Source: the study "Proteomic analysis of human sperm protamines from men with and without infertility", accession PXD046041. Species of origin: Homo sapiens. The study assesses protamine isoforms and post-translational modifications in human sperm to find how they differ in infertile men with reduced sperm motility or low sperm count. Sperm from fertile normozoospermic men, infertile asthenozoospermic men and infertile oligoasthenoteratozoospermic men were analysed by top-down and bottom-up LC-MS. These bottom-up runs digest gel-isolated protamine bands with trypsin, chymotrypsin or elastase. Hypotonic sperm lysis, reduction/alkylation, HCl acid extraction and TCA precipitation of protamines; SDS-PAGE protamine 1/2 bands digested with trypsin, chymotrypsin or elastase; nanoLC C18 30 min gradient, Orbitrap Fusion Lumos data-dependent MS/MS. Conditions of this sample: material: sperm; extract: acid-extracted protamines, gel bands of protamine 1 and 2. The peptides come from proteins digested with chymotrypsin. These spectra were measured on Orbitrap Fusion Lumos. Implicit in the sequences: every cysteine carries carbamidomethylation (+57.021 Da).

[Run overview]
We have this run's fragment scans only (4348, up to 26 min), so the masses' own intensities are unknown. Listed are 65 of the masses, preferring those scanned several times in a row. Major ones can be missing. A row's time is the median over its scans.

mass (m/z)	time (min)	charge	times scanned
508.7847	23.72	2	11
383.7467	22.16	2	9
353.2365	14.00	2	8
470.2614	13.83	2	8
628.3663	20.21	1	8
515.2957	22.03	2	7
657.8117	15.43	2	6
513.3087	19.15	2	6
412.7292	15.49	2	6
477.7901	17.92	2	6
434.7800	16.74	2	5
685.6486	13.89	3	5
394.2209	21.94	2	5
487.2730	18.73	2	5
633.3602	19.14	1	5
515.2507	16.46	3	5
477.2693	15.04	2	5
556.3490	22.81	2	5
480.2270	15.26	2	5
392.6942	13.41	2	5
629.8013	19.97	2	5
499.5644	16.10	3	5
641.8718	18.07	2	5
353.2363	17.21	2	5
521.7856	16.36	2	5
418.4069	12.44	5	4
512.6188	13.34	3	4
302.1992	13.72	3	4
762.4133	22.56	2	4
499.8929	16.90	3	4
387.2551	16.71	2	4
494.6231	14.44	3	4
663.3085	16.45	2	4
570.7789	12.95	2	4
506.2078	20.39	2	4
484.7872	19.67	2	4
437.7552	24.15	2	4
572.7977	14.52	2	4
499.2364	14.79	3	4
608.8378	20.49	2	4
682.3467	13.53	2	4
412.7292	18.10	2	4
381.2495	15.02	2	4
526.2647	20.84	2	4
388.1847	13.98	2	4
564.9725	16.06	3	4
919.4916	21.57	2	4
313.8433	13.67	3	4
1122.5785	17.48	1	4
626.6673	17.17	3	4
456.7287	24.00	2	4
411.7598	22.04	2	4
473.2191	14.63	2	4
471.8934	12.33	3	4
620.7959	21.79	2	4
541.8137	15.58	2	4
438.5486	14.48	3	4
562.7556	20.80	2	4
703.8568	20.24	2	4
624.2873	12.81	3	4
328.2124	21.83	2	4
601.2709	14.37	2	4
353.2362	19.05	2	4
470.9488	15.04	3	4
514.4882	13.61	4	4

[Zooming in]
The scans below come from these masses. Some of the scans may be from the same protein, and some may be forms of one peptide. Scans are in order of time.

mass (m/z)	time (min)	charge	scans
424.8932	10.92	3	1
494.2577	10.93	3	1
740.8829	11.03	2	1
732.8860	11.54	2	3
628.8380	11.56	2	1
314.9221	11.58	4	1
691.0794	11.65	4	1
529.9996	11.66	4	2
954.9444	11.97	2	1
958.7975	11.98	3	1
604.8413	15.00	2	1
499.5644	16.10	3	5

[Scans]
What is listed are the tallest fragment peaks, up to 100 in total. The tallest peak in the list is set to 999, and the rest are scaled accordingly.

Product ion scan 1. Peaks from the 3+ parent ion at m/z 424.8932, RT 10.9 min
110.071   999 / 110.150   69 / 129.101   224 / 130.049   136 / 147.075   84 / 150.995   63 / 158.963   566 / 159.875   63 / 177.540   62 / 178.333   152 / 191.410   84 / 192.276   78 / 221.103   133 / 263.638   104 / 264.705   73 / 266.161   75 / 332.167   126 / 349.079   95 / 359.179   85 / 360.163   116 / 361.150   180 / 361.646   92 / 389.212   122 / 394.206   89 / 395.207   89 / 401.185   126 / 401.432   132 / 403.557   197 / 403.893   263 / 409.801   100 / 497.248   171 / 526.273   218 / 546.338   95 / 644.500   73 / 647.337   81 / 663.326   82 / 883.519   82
Possible peptides:
1) HM[+15.9949]IVIHHKGGQ: probable, 85%
2) H[+15.9949]MIVIHHKGGQ: unlikely, 10%
Marked peaks, assuming the first: imm. H 110.071, y1-NH3 130.049, y1 147.075, b2-CH4SO 221.103, y5++ 263.638, y6++ 332.167, y4 389.212, precursor-CH4SO+++ 403.557, precursor-CH4SO+++ 13C 403.893, b4 497.248, y5 526.273, b5-CH4SO 546.338, y6 663.326

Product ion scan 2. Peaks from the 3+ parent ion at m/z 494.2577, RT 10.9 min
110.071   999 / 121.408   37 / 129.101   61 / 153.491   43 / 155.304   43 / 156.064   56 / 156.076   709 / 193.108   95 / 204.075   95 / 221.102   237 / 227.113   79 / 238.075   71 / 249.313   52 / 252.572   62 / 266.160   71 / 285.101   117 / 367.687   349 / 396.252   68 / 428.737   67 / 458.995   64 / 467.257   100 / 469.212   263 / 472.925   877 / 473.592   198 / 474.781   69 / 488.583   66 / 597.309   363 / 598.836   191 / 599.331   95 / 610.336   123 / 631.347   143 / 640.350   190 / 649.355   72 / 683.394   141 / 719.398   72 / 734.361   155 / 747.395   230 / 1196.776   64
Compared with scan 1, this peptide measures about 208.09 Da heavier. Shifted by that mass, divided by the ion's charge: that scan's y4 to 597.309 (y6 here), y5 to 734.361 (y7 here), y5++ to 367.687 (y7++ here).
Possible peptides:
1) HM[+15.9949]IVIHHKGGQAH: probable, 85%
2) H[+15.9949]MIVIHHKGGQAH: unlikely, 15%
Marked peaks, assuming the first: imm. H 110.071, y1 156.076, b2-CH4SO 221.102, y2 227.113, internal HK 266.160, b2 285.101, y7++ 367.687, y5 469.212, precursor-CH4SO+++ 472.925, precursor-NH3+++ 488.583, y6 597.309, y11++ 598.836, b5 610.336, b6-CH4SO 683.394, a6 719.398, y7 734.361, b6 747.395

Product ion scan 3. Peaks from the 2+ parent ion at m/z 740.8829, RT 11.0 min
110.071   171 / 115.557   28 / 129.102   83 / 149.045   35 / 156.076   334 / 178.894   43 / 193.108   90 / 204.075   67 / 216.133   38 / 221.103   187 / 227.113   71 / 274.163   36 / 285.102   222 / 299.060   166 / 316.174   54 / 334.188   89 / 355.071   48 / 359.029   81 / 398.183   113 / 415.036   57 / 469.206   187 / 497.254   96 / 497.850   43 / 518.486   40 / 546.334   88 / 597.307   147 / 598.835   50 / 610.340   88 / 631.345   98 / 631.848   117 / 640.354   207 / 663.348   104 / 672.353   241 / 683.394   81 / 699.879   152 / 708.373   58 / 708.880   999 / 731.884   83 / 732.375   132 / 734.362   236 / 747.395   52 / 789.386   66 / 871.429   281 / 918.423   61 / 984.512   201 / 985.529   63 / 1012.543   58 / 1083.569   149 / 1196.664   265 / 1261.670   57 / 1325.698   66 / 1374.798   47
Same neutral mass as scan 2, in a different charge state and at about the same time. Shared peaks include scan 2's b5, b6, y1, y2, y5, y6, y7 and y11++.
Possible peptides:
1) HM[+15.9949]IVIHHKGGQAH: probable, 95%
Marked peaks: imm. H 110.071, y1 156.076, b2-CH4SO 221.103, y2 227.113, b2 285.102, b3-CH4SO 334.188, b3 398.183, y5 469.206, b4 497.254, y6 597.307, y11++ 598.835, b5 610.340, y12-CH4SO++ 640.354, b12++ 663.348, y12++ 672.353, b6-CH4SO 683.394, precursor-CH4SO++ 708.880, precursor-H2O++ 731.884, precursor-NH3++ 732.375, y7 734.362, b6 747.395, y8 871.429, y9 984.512, b8 1012.543, y10 1083.569, y11 1196.664, b12 1325.698

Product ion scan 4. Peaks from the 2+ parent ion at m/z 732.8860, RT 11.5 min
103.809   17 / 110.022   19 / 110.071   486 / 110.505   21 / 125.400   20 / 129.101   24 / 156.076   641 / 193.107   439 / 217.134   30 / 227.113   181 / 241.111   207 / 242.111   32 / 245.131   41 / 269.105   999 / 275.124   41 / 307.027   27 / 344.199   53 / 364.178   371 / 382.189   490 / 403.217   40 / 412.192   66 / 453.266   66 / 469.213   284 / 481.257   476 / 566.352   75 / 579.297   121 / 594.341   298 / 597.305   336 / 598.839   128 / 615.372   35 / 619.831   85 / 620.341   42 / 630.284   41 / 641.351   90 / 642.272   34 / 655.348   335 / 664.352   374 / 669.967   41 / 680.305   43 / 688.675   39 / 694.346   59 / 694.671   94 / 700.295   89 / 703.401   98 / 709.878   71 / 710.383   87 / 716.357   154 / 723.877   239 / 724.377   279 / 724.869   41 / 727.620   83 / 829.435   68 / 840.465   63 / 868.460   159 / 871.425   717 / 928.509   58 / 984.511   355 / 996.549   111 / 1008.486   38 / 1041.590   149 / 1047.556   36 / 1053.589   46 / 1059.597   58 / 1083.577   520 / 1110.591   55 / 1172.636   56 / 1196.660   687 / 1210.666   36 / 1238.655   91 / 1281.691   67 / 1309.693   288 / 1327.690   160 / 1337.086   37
Relative to scan 3, this peptide measures about 15.99 Da lighter. Recurring here: that scan's y2, y5, y6, y8, y9, y10, y11 and y11++. Moved by the same mass: scan 3's b2 to 269.105, b3 to 382.189, b4 to 481.257, b5 to 594.341, b8 to 996.549.
Possible peptides:
1) HMIVIHHKGGQAH: confident, 99%
Marked peaks: imm. H 110.071, y1 156.076, internal MI-CO 217.134, y2 227.113, a2 241.111, internal MI 245.131, b2 269.105, internal HH 275.124, internal MIV 344.199, b3-H2O 364.178, b3 382.189, internal HHK 403.217, y4 412.192, y5 469.213, b4 481.257, b5 594.341, y6 597.305, y11++ 598.839, b11++ 619.831, b12++ 655.348, y12++ 664.352, precursor-H2O++ 723.877, precursor-NH3++ 724.377, a7 840.465, b7 868.460, y8 871.425, y9 984.511, b8 996.549, y10 1083.577, b10 1110.591, y11 1196.660, a11 1210.666, b11 1238.655, a12 1281.691, b12 1309.693, y12 1327.690

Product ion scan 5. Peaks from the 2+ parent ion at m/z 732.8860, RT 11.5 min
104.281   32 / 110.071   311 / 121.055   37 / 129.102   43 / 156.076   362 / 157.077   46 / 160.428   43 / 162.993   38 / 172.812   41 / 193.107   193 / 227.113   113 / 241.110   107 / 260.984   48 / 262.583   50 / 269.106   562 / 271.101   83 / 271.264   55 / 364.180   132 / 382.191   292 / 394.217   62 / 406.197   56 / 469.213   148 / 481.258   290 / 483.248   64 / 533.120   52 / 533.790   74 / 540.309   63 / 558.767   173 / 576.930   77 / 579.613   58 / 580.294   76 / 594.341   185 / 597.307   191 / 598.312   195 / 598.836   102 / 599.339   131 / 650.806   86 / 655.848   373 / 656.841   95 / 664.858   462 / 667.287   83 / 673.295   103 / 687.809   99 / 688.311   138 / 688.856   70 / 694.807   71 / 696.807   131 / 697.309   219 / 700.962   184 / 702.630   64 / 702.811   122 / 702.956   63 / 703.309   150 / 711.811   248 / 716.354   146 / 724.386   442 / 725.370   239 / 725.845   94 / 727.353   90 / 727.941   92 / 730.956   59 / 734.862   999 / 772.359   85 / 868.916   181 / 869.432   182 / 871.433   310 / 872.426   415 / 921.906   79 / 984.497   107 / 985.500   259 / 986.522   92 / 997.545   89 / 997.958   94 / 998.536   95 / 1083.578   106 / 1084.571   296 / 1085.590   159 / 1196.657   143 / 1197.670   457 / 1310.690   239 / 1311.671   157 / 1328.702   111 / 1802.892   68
The same precursor as scan 4 and at about the same time. Shared peaks include scan 4's y2, y5, y6, y8, y9, y10, y11 and y11++.
Possible peptides:
1) HMIVIHHKGGQAH: confident, 99%
Marked peaks: imm. H 110.071, y1 156.076, y2 227.113, a2 241.110, b2 269.106, b3-H2O 364.180, b3 382.191, y5 469.213, b4 481.258, b5 594.341, y6 597.307, y11++ 598.836, y11++ 13C 599.339, y12-NH3++ 655.848, y8 871.433, y9 984.497, y10 1083.578, y11 1196.657, y12-NH3 1310.690

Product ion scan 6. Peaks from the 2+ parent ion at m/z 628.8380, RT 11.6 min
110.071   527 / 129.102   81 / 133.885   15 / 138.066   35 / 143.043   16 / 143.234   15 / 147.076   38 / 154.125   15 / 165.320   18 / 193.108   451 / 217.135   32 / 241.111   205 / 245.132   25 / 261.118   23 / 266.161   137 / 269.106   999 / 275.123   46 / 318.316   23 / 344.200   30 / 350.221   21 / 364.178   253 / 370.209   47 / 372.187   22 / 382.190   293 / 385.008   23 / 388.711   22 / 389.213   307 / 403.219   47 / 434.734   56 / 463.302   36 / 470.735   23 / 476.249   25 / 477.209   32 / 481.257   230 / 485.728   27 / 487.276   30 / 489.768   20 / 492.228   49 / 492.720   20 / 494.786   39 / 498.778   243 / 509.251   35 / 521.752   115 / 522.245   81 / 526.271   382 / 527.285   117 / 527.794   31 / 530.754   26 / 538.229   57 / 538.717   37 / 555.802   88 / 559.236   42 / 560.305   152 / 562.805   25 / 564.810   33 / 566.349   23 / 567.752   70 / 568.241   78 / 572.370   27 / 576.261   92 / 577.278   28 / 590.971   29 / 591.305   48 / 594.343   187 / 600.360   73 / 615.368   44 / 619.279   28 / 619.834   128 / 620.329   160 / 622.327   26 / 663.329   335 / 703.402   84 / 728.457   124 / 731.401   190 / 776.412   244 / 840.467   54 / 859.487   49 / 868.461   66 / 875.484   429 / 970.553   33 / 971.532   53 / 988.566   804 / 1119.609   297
Relative to scan 1, the neutral mass is about 16.00 Da lighter. The peaks in common include scan 1's y1, y4, y5 and y6. Shifted by that mass: that scan's b4 to 481.257.
Possible peptides:
1) HMIVIHHKGGQ: confident, 99%
Marked peaks: imm. H 110.071, y1 147.076, internal MI-CO 217.135, a2 241.111, internal MI 245.132, y3 261.118, internal HK 266.161, b2 269.106, internal HH 275.123, internal MIV 344.200, b3-H2O 364.178, y4-NH3 372.187, b3 382.190, y7++ 388.711, y4 389.213, internal HHK 403.219, b7++ 434.734, internal IVIH 463.302, b4 481.257, internal VIHH 487.276, y9++ 494.786, b8++ 498.778, y5-NH3 509.251, y5 526.271, b9++ 527.285, b10++ 555.802, y10++ 560.305, a5 566.349, b5 594.343, precursor-H2O++ 619.834, precursor-NH3++ 620.329, y6 663.329, a6 703.402, b6 731.401, y7 776.412, a7 840.467, b7 868.461, y8 875.484, y9-NH3 971.532, y9 988.566, y10 1119.609

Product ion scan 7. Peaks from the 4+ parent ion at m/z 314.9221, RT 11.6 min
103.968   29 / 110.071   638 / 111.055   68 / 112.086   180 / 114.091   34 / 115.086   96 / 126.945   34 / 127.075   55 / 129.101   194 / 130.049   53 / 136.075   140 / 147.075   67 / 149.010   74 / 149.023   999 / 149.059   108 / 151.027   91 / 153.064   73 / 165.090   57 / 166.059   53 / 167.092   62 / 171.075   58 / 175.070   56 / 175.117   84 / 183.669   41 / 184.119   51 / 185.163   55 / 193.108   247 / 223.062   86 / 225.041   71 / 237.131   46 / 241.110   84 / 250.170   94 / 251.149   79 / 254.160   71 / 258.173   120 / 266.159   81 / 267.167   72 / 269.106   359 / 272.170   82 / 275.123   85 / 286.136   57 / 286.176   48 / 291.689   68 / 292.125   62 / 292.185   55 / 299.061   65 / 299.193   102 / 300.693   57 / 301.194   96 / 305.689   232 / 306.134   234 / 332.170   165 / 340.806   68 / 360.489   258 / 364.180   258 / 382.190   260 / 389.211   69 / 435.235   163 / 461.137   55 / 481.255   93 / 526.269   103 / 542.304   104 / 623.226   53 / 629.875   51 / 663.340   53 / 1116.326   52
Same neutral mass as scan 6, at another charge and at about the same time. Shared peaks include scan 6's b2, b3, b4, y1, y4 and y5.
Possible peptides:
1) HMIVIHHKGGQ: confident, 99%
Marked peaks: imm. H 110.071, y1-NH3 130.049, y1 147.075, a2 241.110, b2 269.106, y6++ 332.170, b3-H2O 364.180, b3 382.190, y4 389.211, b4 481.255, y5 526.269

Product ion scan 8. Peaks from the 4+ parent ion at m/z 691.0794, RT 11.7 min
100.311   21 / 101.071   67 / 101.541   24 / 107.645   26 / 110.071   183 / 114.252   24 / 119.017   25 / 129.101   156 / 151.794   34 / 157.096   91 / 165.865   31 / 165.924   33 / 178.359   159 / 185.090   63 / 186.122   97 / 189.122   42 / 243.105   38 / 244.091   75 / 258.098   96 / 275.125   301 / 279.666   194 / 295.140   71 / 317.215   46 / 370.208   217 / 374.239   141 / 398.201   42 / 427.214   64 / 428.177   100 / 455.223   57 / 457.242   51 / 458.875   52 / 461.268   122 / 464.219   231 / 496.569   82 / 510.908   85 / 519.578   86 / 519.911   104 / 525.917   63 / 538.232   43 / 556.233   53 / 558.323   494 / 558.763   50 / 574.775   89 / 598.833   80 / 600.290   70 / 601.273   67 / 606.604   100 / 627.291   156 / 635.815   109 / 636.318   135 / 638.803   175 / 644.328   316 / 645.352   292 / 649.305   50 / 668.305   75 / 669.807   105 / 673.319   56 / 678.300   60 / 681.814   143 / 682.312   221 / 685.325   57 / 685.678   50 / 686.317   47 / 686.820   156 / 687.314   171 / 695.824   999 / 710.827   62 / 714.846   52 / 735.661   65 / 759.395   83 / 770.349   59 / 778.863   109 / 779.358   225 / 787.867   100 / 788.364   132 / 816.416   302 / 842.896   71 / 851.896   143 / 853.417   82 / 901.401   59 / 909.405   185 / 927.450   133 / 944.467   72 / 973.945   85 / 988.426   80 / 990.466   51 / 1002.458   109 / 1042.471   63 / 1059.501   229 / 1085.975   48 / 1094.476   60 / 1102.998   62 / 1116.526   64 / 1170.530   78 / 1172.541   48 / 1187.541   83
Possible peptides:
1) HHKGGQAHHGTQNPSQDQGNSPSGKGL: confident, 99%
Marked peaks: imm. Q 101.071, imm. H 110.071, internal PS-CO 157.096, internal PS 185.090, internal KG 186.122, y2 189.122, internal QD 244.091, b2 275.125, y6++ 279.666, y3 317.215, internal PSGK 370.208, y4 374.239, b8++ 427.214, internal PSQD 428.177, y5 461.268, b13+++ 464.219, b14+++ 496.569, internal PSQDQ 556.233, y6 558.323, b11++ 574.775, b17+++ 606.604, b12++ 638.803, y7 645.352, b18+++ 649.305, b19+++ 668.305, y14++ 686.317, precursor-NH3++++ 686.820, b13-NH3++ 687.314, b13++ 695.824, y8 759.395, b15-H2O++ 778.863, b15-NH3++ 779.358, b15++ 787.867, b15++ 13C 788.364, y9 816.416, b16-H2O++ 842.896, b16++ 851.896, b8 853.417, b17++ 909.405, y10-NH3 927.450, y10 944.467, b9 990.466, y11-NH3 1042.471, y11 1059.501, y12-NH3 1170.530

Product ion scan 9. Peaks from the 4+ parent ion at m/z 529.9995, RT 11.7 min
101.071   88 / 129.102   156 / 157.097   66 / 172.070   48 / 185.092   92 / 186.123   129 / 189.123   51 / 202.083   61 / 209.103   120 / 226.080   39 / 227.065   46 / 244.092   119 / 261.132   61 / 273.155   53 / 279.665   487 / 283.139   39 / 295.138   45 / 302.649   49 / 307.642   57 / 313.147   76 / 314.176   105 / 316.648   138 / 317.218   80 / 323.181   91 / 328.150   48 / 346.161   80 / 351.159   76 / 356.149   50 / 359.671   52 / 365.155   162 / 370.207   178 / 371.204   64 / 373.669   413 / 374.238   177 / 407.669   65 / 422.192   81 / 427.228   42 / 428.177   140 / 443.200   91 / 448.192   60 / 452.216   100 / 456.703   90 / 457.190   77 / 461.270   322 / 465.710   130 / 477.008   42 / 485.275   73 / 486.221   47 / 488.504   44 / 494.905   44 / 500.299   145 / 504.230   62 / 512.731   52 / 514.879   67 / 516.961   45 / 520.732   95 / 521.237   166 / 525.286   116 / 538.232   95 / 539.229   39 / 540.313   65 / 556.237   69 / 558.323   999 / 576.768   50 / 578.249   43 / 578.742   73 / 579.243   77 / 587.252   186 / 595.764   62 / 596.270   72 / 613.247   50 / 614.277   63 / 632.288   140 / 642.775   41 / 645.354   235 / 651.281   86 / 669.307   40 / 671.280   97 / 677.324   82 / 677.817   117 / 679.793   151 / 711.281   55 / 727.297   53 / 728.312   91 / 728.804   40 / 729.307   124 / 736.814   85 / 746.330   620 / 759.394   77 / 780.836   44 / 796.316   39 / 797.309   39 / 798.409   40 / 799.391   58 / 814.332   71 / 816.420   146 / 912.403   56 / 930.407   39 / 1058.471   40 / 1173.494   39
Against scan 8, this peptide measures about 644.32 Da lighter. Recurring here: that scan's y3, y4, y5, y6, y6++, y7, y8 and y9. Shifted by that mass, divided by the ion's charge: that scan's b8 to 209.103 (b2 here), b12++ to 316.648 (b6++ here), b13++ to 373.669 (b7++ here), b15++ to 465.710 (b9++ here), b17++ to 587.252 (b11++ here).
Possible peptides:
1) AHHGTQNPSQDQGNSPSGKGL: confident, 99%
Marked peaks: imm. Q 101.071, internal PS-CO 157.097, internal GN 172.070, internal PS 185.092, internal GK 186.123, y2 189.123, internal NS 202.083, b2 209.103, internal QD 244.092, internal SGK 273.155, y6++ 279.665, b6-H2O++ 307.642, y7-H2O++ 314.176, b6++ 316.648, y3 317.218, y7++ 323.181, b3-H2O 328.150, b3 346.161, b7-NH3++ 365.155, internal PSGK 370.207, b7++ 373.669, y4 374.238, b8++ 422.192, internal PSGKG 427.228, internal PSQD 428.177, b9-H2O++ 456.703, y5 461.270, b9++ 465.710, b5-H2O 486.221, b5 504.230, b10-H2O++ 520.732, y6-H2O 540.313, internal PSQDQ 556.237, y6 558.323, b11-H2O++ 578.249, b11-NH3++ 578.742, b11-NH3++ 13C 579.243, b11++ 587.252, b6-H2O 614.277, b6 632.288, b12-NH3++ 642.775, y7 645.354, b12++ 651.281, b13-NH3++ 671.280, y14-H2O++ 677.324, y14-NH3++ 677.817, b13++ 679.793, b7-NH3 729.307, b14++ 736.814, b7 746.330, y8 759.394, y9-H2O 798.409, y9-NH3 799.391, y9 816.420, b9-H2O 912.403, b9 930.407, b10 1058.471, b11 1173.494

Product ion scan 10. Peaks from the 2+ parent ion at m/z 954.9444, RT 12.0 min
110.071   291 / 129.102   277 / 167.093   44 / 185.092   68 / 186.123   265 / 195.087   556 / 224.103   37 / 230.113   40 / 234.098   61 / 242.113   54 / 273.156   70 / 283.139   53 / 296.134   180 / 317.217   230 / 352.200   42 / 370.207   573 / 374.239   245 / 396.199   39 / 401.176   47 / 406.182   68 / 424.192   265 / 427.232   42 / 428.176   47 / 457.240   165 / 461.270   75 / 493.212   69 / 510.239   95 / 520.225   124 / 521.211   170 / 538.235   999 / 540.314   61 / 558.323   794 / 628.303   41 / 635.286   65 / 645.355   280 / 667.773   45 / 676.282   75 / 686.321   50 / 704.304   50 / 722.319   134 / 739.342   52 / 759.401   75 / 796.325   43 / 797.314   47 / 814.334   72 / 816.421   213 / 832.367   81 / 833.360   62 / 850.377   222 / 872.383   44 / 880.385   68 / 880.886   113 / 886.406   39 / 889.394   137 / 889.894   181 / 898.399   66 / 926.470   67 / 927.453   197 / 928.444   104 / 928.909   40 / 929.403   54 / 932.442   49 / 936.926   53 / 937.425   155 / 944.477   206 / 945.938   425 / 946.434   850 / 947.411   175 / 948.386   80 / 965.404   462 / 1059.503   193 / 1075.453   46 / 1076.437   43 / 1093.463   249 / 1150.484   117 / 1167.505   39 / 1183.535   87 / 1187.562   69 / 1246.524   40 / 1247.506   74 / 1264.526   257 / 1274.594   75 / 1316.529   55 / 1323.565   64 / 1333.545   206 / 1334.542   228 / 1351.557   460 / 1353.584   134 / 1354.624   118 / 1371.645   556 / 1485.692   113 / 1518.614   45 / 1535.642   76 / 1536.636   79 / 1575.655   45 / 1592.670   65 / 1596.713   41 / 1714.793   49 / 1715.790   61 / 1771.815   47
Relative to scan 9, the neutral mass is about 208.09 Da lighter. The peaks in common include scan 9's y3, y4, y5, y6, y7, y8 and y9. Shifted by that mass: scan 9's b5 to 296.134 (b3 here), b6 to 424.192 (b4 here), b7 to 538.235 (b5 here), b9 to 722.319 (b7 here), b10 to 850.377 (b8 here).
Possible peptides:
1) HGTQNPSQDQGNSPSGKGL: confident, 99%
Marked peaks: imm. H 110.071, a2 167.093, internal PS 185.092, internal GK 186.123, b2 195.087, internal PSG-H2O 224.103, internal TQ 230.113, internal PSG 242.113, internal SGK 273.156, b3 296.134, y3 317.217, internal PSGK 370.207, y4 374.239, a4 396.199, internal GTQN 401.176, b4-H2O 406.182, b4 424.192, internal PSGKG 427.232, internal PSQD 428.176, y5 461.270, a5 510.239, b5-H2O 520.225, b5-NH3 521.211, b5 538.235, y6-H2O 540.314, y6 558.323, b6 635.286, y7 645.355, b13-NH3++ 667.773, b13++ 676.282, y14++ 686.321, b7-H2O 704.304, b7 722.319, y8 759.401, y9 816.421, b8-H2O 832.367, b8 850.377, b18-H2O++ 880.385, b18-NH3++ 880.886, y18++ 886.406, b18++ 889.394, b18++ 13C 889.894, y10-H2O 926.470, y10-NH3 927.453, y10 944.477, precursor-H2O++ 945.938, precursor-NH3++ 946.434, b9-NH3 948.386, b9 965.404, y11 1059.503, b10-H2O 1075.453, b10-NH3 1076.437, b10 1093.463, b11 1150.484, y12 1187.562, b12-H2O 1246.524, b12-NH3 1247.506, b12 1264.526, y13 1274.594, a13 1323.565, b13-H2O 1333.545, b13-NH3 1334.542, b13 1351.557, y14-NH3 1354.624, y14 1371.645, y15 1485.692, b15-NH3 1518.614, b15 1535.642, b15 13C 1536.636, b16 1592.670, y16-NH3 1596.713, y17 1714.793, y17 13C 1715.790, y18 1771.815

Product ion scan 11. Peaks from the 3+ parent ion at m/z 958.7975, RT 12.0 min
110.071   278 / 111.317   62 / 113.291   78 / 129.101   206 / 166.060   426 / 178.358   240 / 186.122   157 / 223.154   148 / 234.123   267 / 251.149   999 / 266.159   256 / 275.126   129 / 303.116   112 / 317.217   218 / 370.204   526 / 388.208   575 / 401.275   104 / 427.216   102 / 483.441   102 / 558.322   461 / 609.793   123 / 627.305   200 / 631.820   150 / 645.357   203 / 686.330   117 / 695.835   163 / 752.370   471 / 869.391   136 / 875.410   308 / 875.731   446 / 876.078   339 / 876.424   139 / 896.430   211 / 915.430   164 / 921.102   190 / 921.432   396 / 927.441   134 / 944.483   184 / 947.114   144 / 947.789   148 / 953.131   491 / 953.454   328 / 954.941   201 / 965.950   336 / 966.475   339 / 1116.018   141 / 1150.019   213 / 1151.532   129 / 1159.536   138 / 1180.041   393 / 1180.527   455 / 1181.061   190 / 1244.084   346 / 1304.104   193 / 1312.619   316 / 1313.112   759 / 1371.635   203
Relative to scan 8, the neutral mass is about 113.08 Da heavier. The peaks in common include scan 8's y3, y6, y7, y10 and y14++. Moved by the same mass, divided by the ion's charge: scan 8's b2 to 388.208 (b3 here), b13++ to 752.370 (b14++ here), b17++ to 965.950 (b18++ here).
Possible peptides:
1) IHHKGGQAHHGTQNPSQDQGNSPSGKGL: probable, 90%
Marked peaks: imm. H 110.071, internal KG 186.122, a2 223.154, b2 251.149, internal HK 266.159, internal HH 275.126, y3 317.217, b3 388.208, y6 558.322, y7 645.357, y14++ 686.330, b14++ 752.370, y26+++ 875.410, y27+++ 921.102, y27+++ 13C 921.432, y10-NH3 927.441, y10 944.483, y19++ 954.941, b18++ 965.950, b22-H2O++ 1150.019, y23++ 1151.532, y24++ 1180.041, y25++ 1244.084, y26-NH3++ 1304.104, y26++ 1312.619, y26++ 13C 1313.112, y14 1371.635

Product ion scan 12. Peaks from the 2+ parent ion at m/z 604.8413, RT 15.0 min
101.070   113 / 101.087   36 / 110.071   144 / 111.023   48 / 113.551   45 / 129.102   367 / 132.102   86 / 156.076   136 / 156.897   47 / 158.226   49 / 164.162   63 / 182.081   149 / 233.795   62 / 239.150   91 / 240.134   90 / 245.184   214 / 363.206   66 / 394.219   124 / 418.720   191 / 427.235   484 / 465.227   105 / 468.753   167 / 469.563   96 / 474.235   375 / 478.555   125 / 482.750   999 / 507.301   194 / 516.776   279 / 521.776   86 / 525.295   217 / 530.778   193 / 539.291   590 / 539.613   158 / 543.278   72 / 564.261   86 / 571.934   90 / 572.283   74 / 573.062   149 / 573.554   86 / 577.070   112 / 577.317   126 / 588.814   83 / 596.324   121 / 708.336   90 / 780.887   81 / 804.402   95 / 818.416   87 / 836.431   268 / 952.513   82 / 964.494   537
Possible peptides:
1) KQHLGGSQQLL: confident, 99%
Marked peaks: imm. Q 101.070, imm. H 110.071, y1 132.102, b2-H2O 239.150, b2-NH3 240.134, y2 245.184, b3 394.219, b8++ 418.720, b9-NH3++ 474.235, b9++ 482.750, b4 507.301, b10-NH3++ 530.778, b10++ 539.291, precursor-NH3++ 596.324, b8-H2O 818.416, b8 836.431, y9 952.513, b9 964.494

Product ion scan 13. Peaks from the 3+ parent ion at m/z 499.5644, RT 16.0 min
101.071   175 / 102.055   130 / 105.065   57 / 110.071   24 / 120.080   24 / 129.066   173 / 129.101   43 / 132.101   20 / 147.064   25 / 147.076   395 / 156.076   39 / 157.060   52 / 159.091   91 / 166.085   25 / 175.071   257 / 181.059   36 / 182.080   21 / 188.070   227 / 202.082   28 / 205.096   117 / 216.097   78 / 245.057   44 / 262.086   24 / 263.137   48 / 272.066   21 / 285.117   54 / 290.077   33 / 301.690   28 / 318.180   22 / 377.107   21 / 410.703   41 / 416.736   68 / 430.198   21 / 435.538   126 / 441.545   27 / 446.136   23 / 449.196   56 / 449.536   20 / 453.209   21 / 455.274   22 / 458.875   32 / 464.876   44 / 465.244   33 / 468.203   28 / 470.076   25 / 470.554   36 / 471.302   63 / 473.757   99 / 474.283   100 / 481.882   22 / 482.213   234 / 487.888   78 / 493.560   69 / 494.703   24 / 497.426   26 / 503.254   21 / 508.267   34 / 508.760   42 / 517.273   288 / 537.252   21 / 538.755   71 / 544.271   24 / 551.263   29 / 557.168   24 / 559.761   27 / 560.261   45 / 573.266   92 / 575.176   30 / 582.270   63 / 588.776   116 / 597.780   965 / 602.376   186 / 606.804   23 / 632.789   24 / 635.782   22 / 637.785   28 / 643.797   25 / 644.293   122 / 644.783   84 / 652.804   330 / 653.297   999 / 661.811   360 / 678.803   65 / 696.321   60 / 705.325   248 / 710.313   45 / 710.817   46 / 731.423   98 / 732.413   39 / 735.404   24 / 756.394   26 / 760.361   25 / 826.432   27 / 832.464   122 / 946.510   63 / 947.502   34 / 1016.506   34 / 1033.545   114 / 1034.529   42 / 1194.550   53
Possible peptides:
1) SSQCSN[+0.9840]TEKRLW: possible, 55%
2) SSQ[+0.9840]CSNTEKRLW: unlikely, 15%
Marked peaks, assuming the first: imm. Q 101.071, imm. E 102.055, a2 147.076, b2-H2O 157.060, imm. W 159.091, b2 175.071, y1 205.096, internal SQ 216.097, b3-H2O 285.117, y4++ 301.690, y2 318.180, y6++ 416.736, y10+++ 441.545, b4-NH3 446.136, y7-H2O++ 465.244, y11+++ 470.554, y3 474.283, precursor-H2O+++ 493.560, y8-H2O++ 508.760, y9-H2O++ 588.776, y9++ 597.780, y4 602.376, b11-H2O++ 637.785, y10-H2O++ 652.804, y10-NH3++ 653.297, y10++ 661.811, y11-H2O++ 696.321, y11++ 705.325, y5 731.423, y6 832.464, y7 947.502, y8-H2O 1016.506, y8 1034.529, y9 1194.550

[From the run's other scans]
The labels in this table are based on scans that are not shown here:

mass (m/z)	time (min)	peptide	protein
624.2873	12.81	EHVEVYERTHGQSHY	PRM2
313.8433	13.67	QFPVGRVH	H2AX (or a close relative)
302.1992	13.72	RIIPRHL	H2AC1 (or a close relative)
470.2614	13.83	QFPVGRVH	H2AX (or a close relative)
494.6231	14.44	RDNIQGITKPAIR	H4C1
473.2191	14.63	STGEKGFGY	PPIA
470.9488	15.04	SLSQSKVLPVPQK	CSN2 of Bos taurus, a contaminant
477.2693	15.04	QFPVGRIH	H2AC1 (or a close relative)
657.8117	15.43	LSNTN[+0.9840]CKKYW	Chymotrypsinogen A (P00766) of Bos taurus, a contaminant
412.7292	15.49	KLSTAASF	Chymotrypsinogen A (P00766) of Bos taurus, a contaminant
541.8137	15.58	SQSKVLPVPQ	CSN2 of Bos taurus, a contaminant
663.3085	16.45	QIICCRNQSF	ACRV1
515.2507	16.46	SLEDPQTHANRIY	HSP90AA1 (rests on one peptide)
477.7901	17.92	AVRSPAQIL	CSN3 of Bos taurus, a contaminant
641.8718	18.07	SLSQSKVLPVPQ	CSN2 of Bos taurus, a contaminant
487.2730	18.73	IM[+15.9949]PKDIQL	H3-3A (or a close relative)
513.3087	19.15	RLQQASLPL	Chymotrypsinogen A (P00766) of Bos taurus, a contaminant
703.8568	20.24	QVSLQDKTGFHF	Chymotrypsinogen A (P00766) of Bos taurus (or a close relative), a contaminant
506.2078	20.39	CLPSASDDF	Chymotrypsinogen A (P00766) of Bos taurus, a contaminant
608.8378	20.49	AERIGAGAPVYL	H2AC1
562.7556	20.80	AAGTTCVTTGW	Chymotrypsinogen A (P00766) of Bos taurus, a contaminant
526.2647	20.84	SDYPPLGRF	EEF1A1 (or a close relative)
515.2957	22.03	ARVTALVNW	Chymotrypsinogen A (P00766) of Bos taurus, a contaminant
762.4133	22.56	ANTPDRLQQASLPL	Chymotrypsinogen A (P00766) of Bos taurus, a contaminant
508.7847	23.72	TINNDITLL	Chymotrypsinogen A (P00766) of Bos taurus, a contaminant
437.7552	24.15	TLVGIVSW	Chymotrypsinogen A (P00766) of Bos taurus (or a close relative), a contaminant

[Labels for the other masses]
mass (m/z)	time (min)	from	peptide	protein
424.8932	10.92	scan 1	HM[+15.9949]IVIHHKGGQ (site uncertain)	SEMG2
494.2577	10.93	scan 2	HM[+15.9949]IVIHHKGGQAH (site uncertain)	SEMG2
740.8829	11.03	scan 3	HM[+15.9949]IVIHHKGGQAH	SEMG2
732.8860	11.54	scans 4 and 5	HMIVIHHKGGQAH	SEMG2
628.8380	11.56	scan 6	HMIVIHHKGGQ	SEMG2
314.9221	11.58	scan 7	HMIVIHHKGGQ	SEMG2
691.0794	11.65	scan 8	HHKGGQAHHGTQNPSQDQGNSPSGKGL	SEMG2
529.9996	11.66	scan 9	AHHGTQNPSQDQGNSPSGKGL	SEMG2
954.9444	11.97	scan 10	HGTQNPSQDQGNSPSGKGL	SEMG2
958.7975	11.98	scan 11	IHHKGGQAHHGTQNPSQDQGNSPSGKGL	SEMG2
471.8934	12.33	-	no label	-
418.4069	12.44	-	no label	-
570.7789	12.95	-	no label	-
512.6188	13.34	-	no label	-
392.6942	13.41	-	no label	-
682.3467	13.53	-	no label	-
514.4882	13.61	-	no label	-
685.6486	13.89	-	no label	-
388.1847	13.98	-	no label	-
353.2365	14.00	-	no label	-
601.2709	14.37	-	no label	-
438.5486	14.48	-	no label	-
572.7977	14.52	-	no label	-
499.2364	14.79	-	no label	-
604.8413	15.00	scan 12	KQHLGGSQQLL	SEMG2
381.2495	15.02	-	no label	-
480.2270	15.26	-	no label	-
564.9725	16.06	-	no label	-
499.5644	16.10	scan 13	SSQCSN[+0.9840]TEKRLW (uncertain)	SEMG2, if the peptide is right
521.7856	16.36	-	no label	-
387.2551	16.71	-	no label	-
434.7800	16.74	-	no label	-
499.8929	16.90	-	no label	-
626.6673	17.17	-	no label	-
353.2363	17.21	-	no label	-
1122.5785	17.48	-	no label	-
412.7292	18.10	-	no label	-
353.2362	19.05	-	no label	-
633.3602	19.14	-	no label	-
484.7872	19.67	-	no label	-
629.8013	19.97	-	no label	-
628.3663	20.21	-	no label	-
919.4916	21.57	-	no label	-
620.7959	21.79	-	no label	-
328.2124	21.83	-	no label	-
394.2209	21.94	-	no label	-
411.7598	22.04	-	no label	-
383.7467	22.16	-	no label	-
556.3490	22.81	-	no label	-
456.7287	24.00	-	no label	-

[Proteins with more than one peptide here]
- Scans 1, 2, 3, 4, 5, 6, 7, 8, 9, 10, 11 and 12: 7 peptides of Semenogelin-2 (SEMG2, Q02383). These scans cover residues 97-107 and 124-155 of its 582 residues. Scan 13 may belong here too.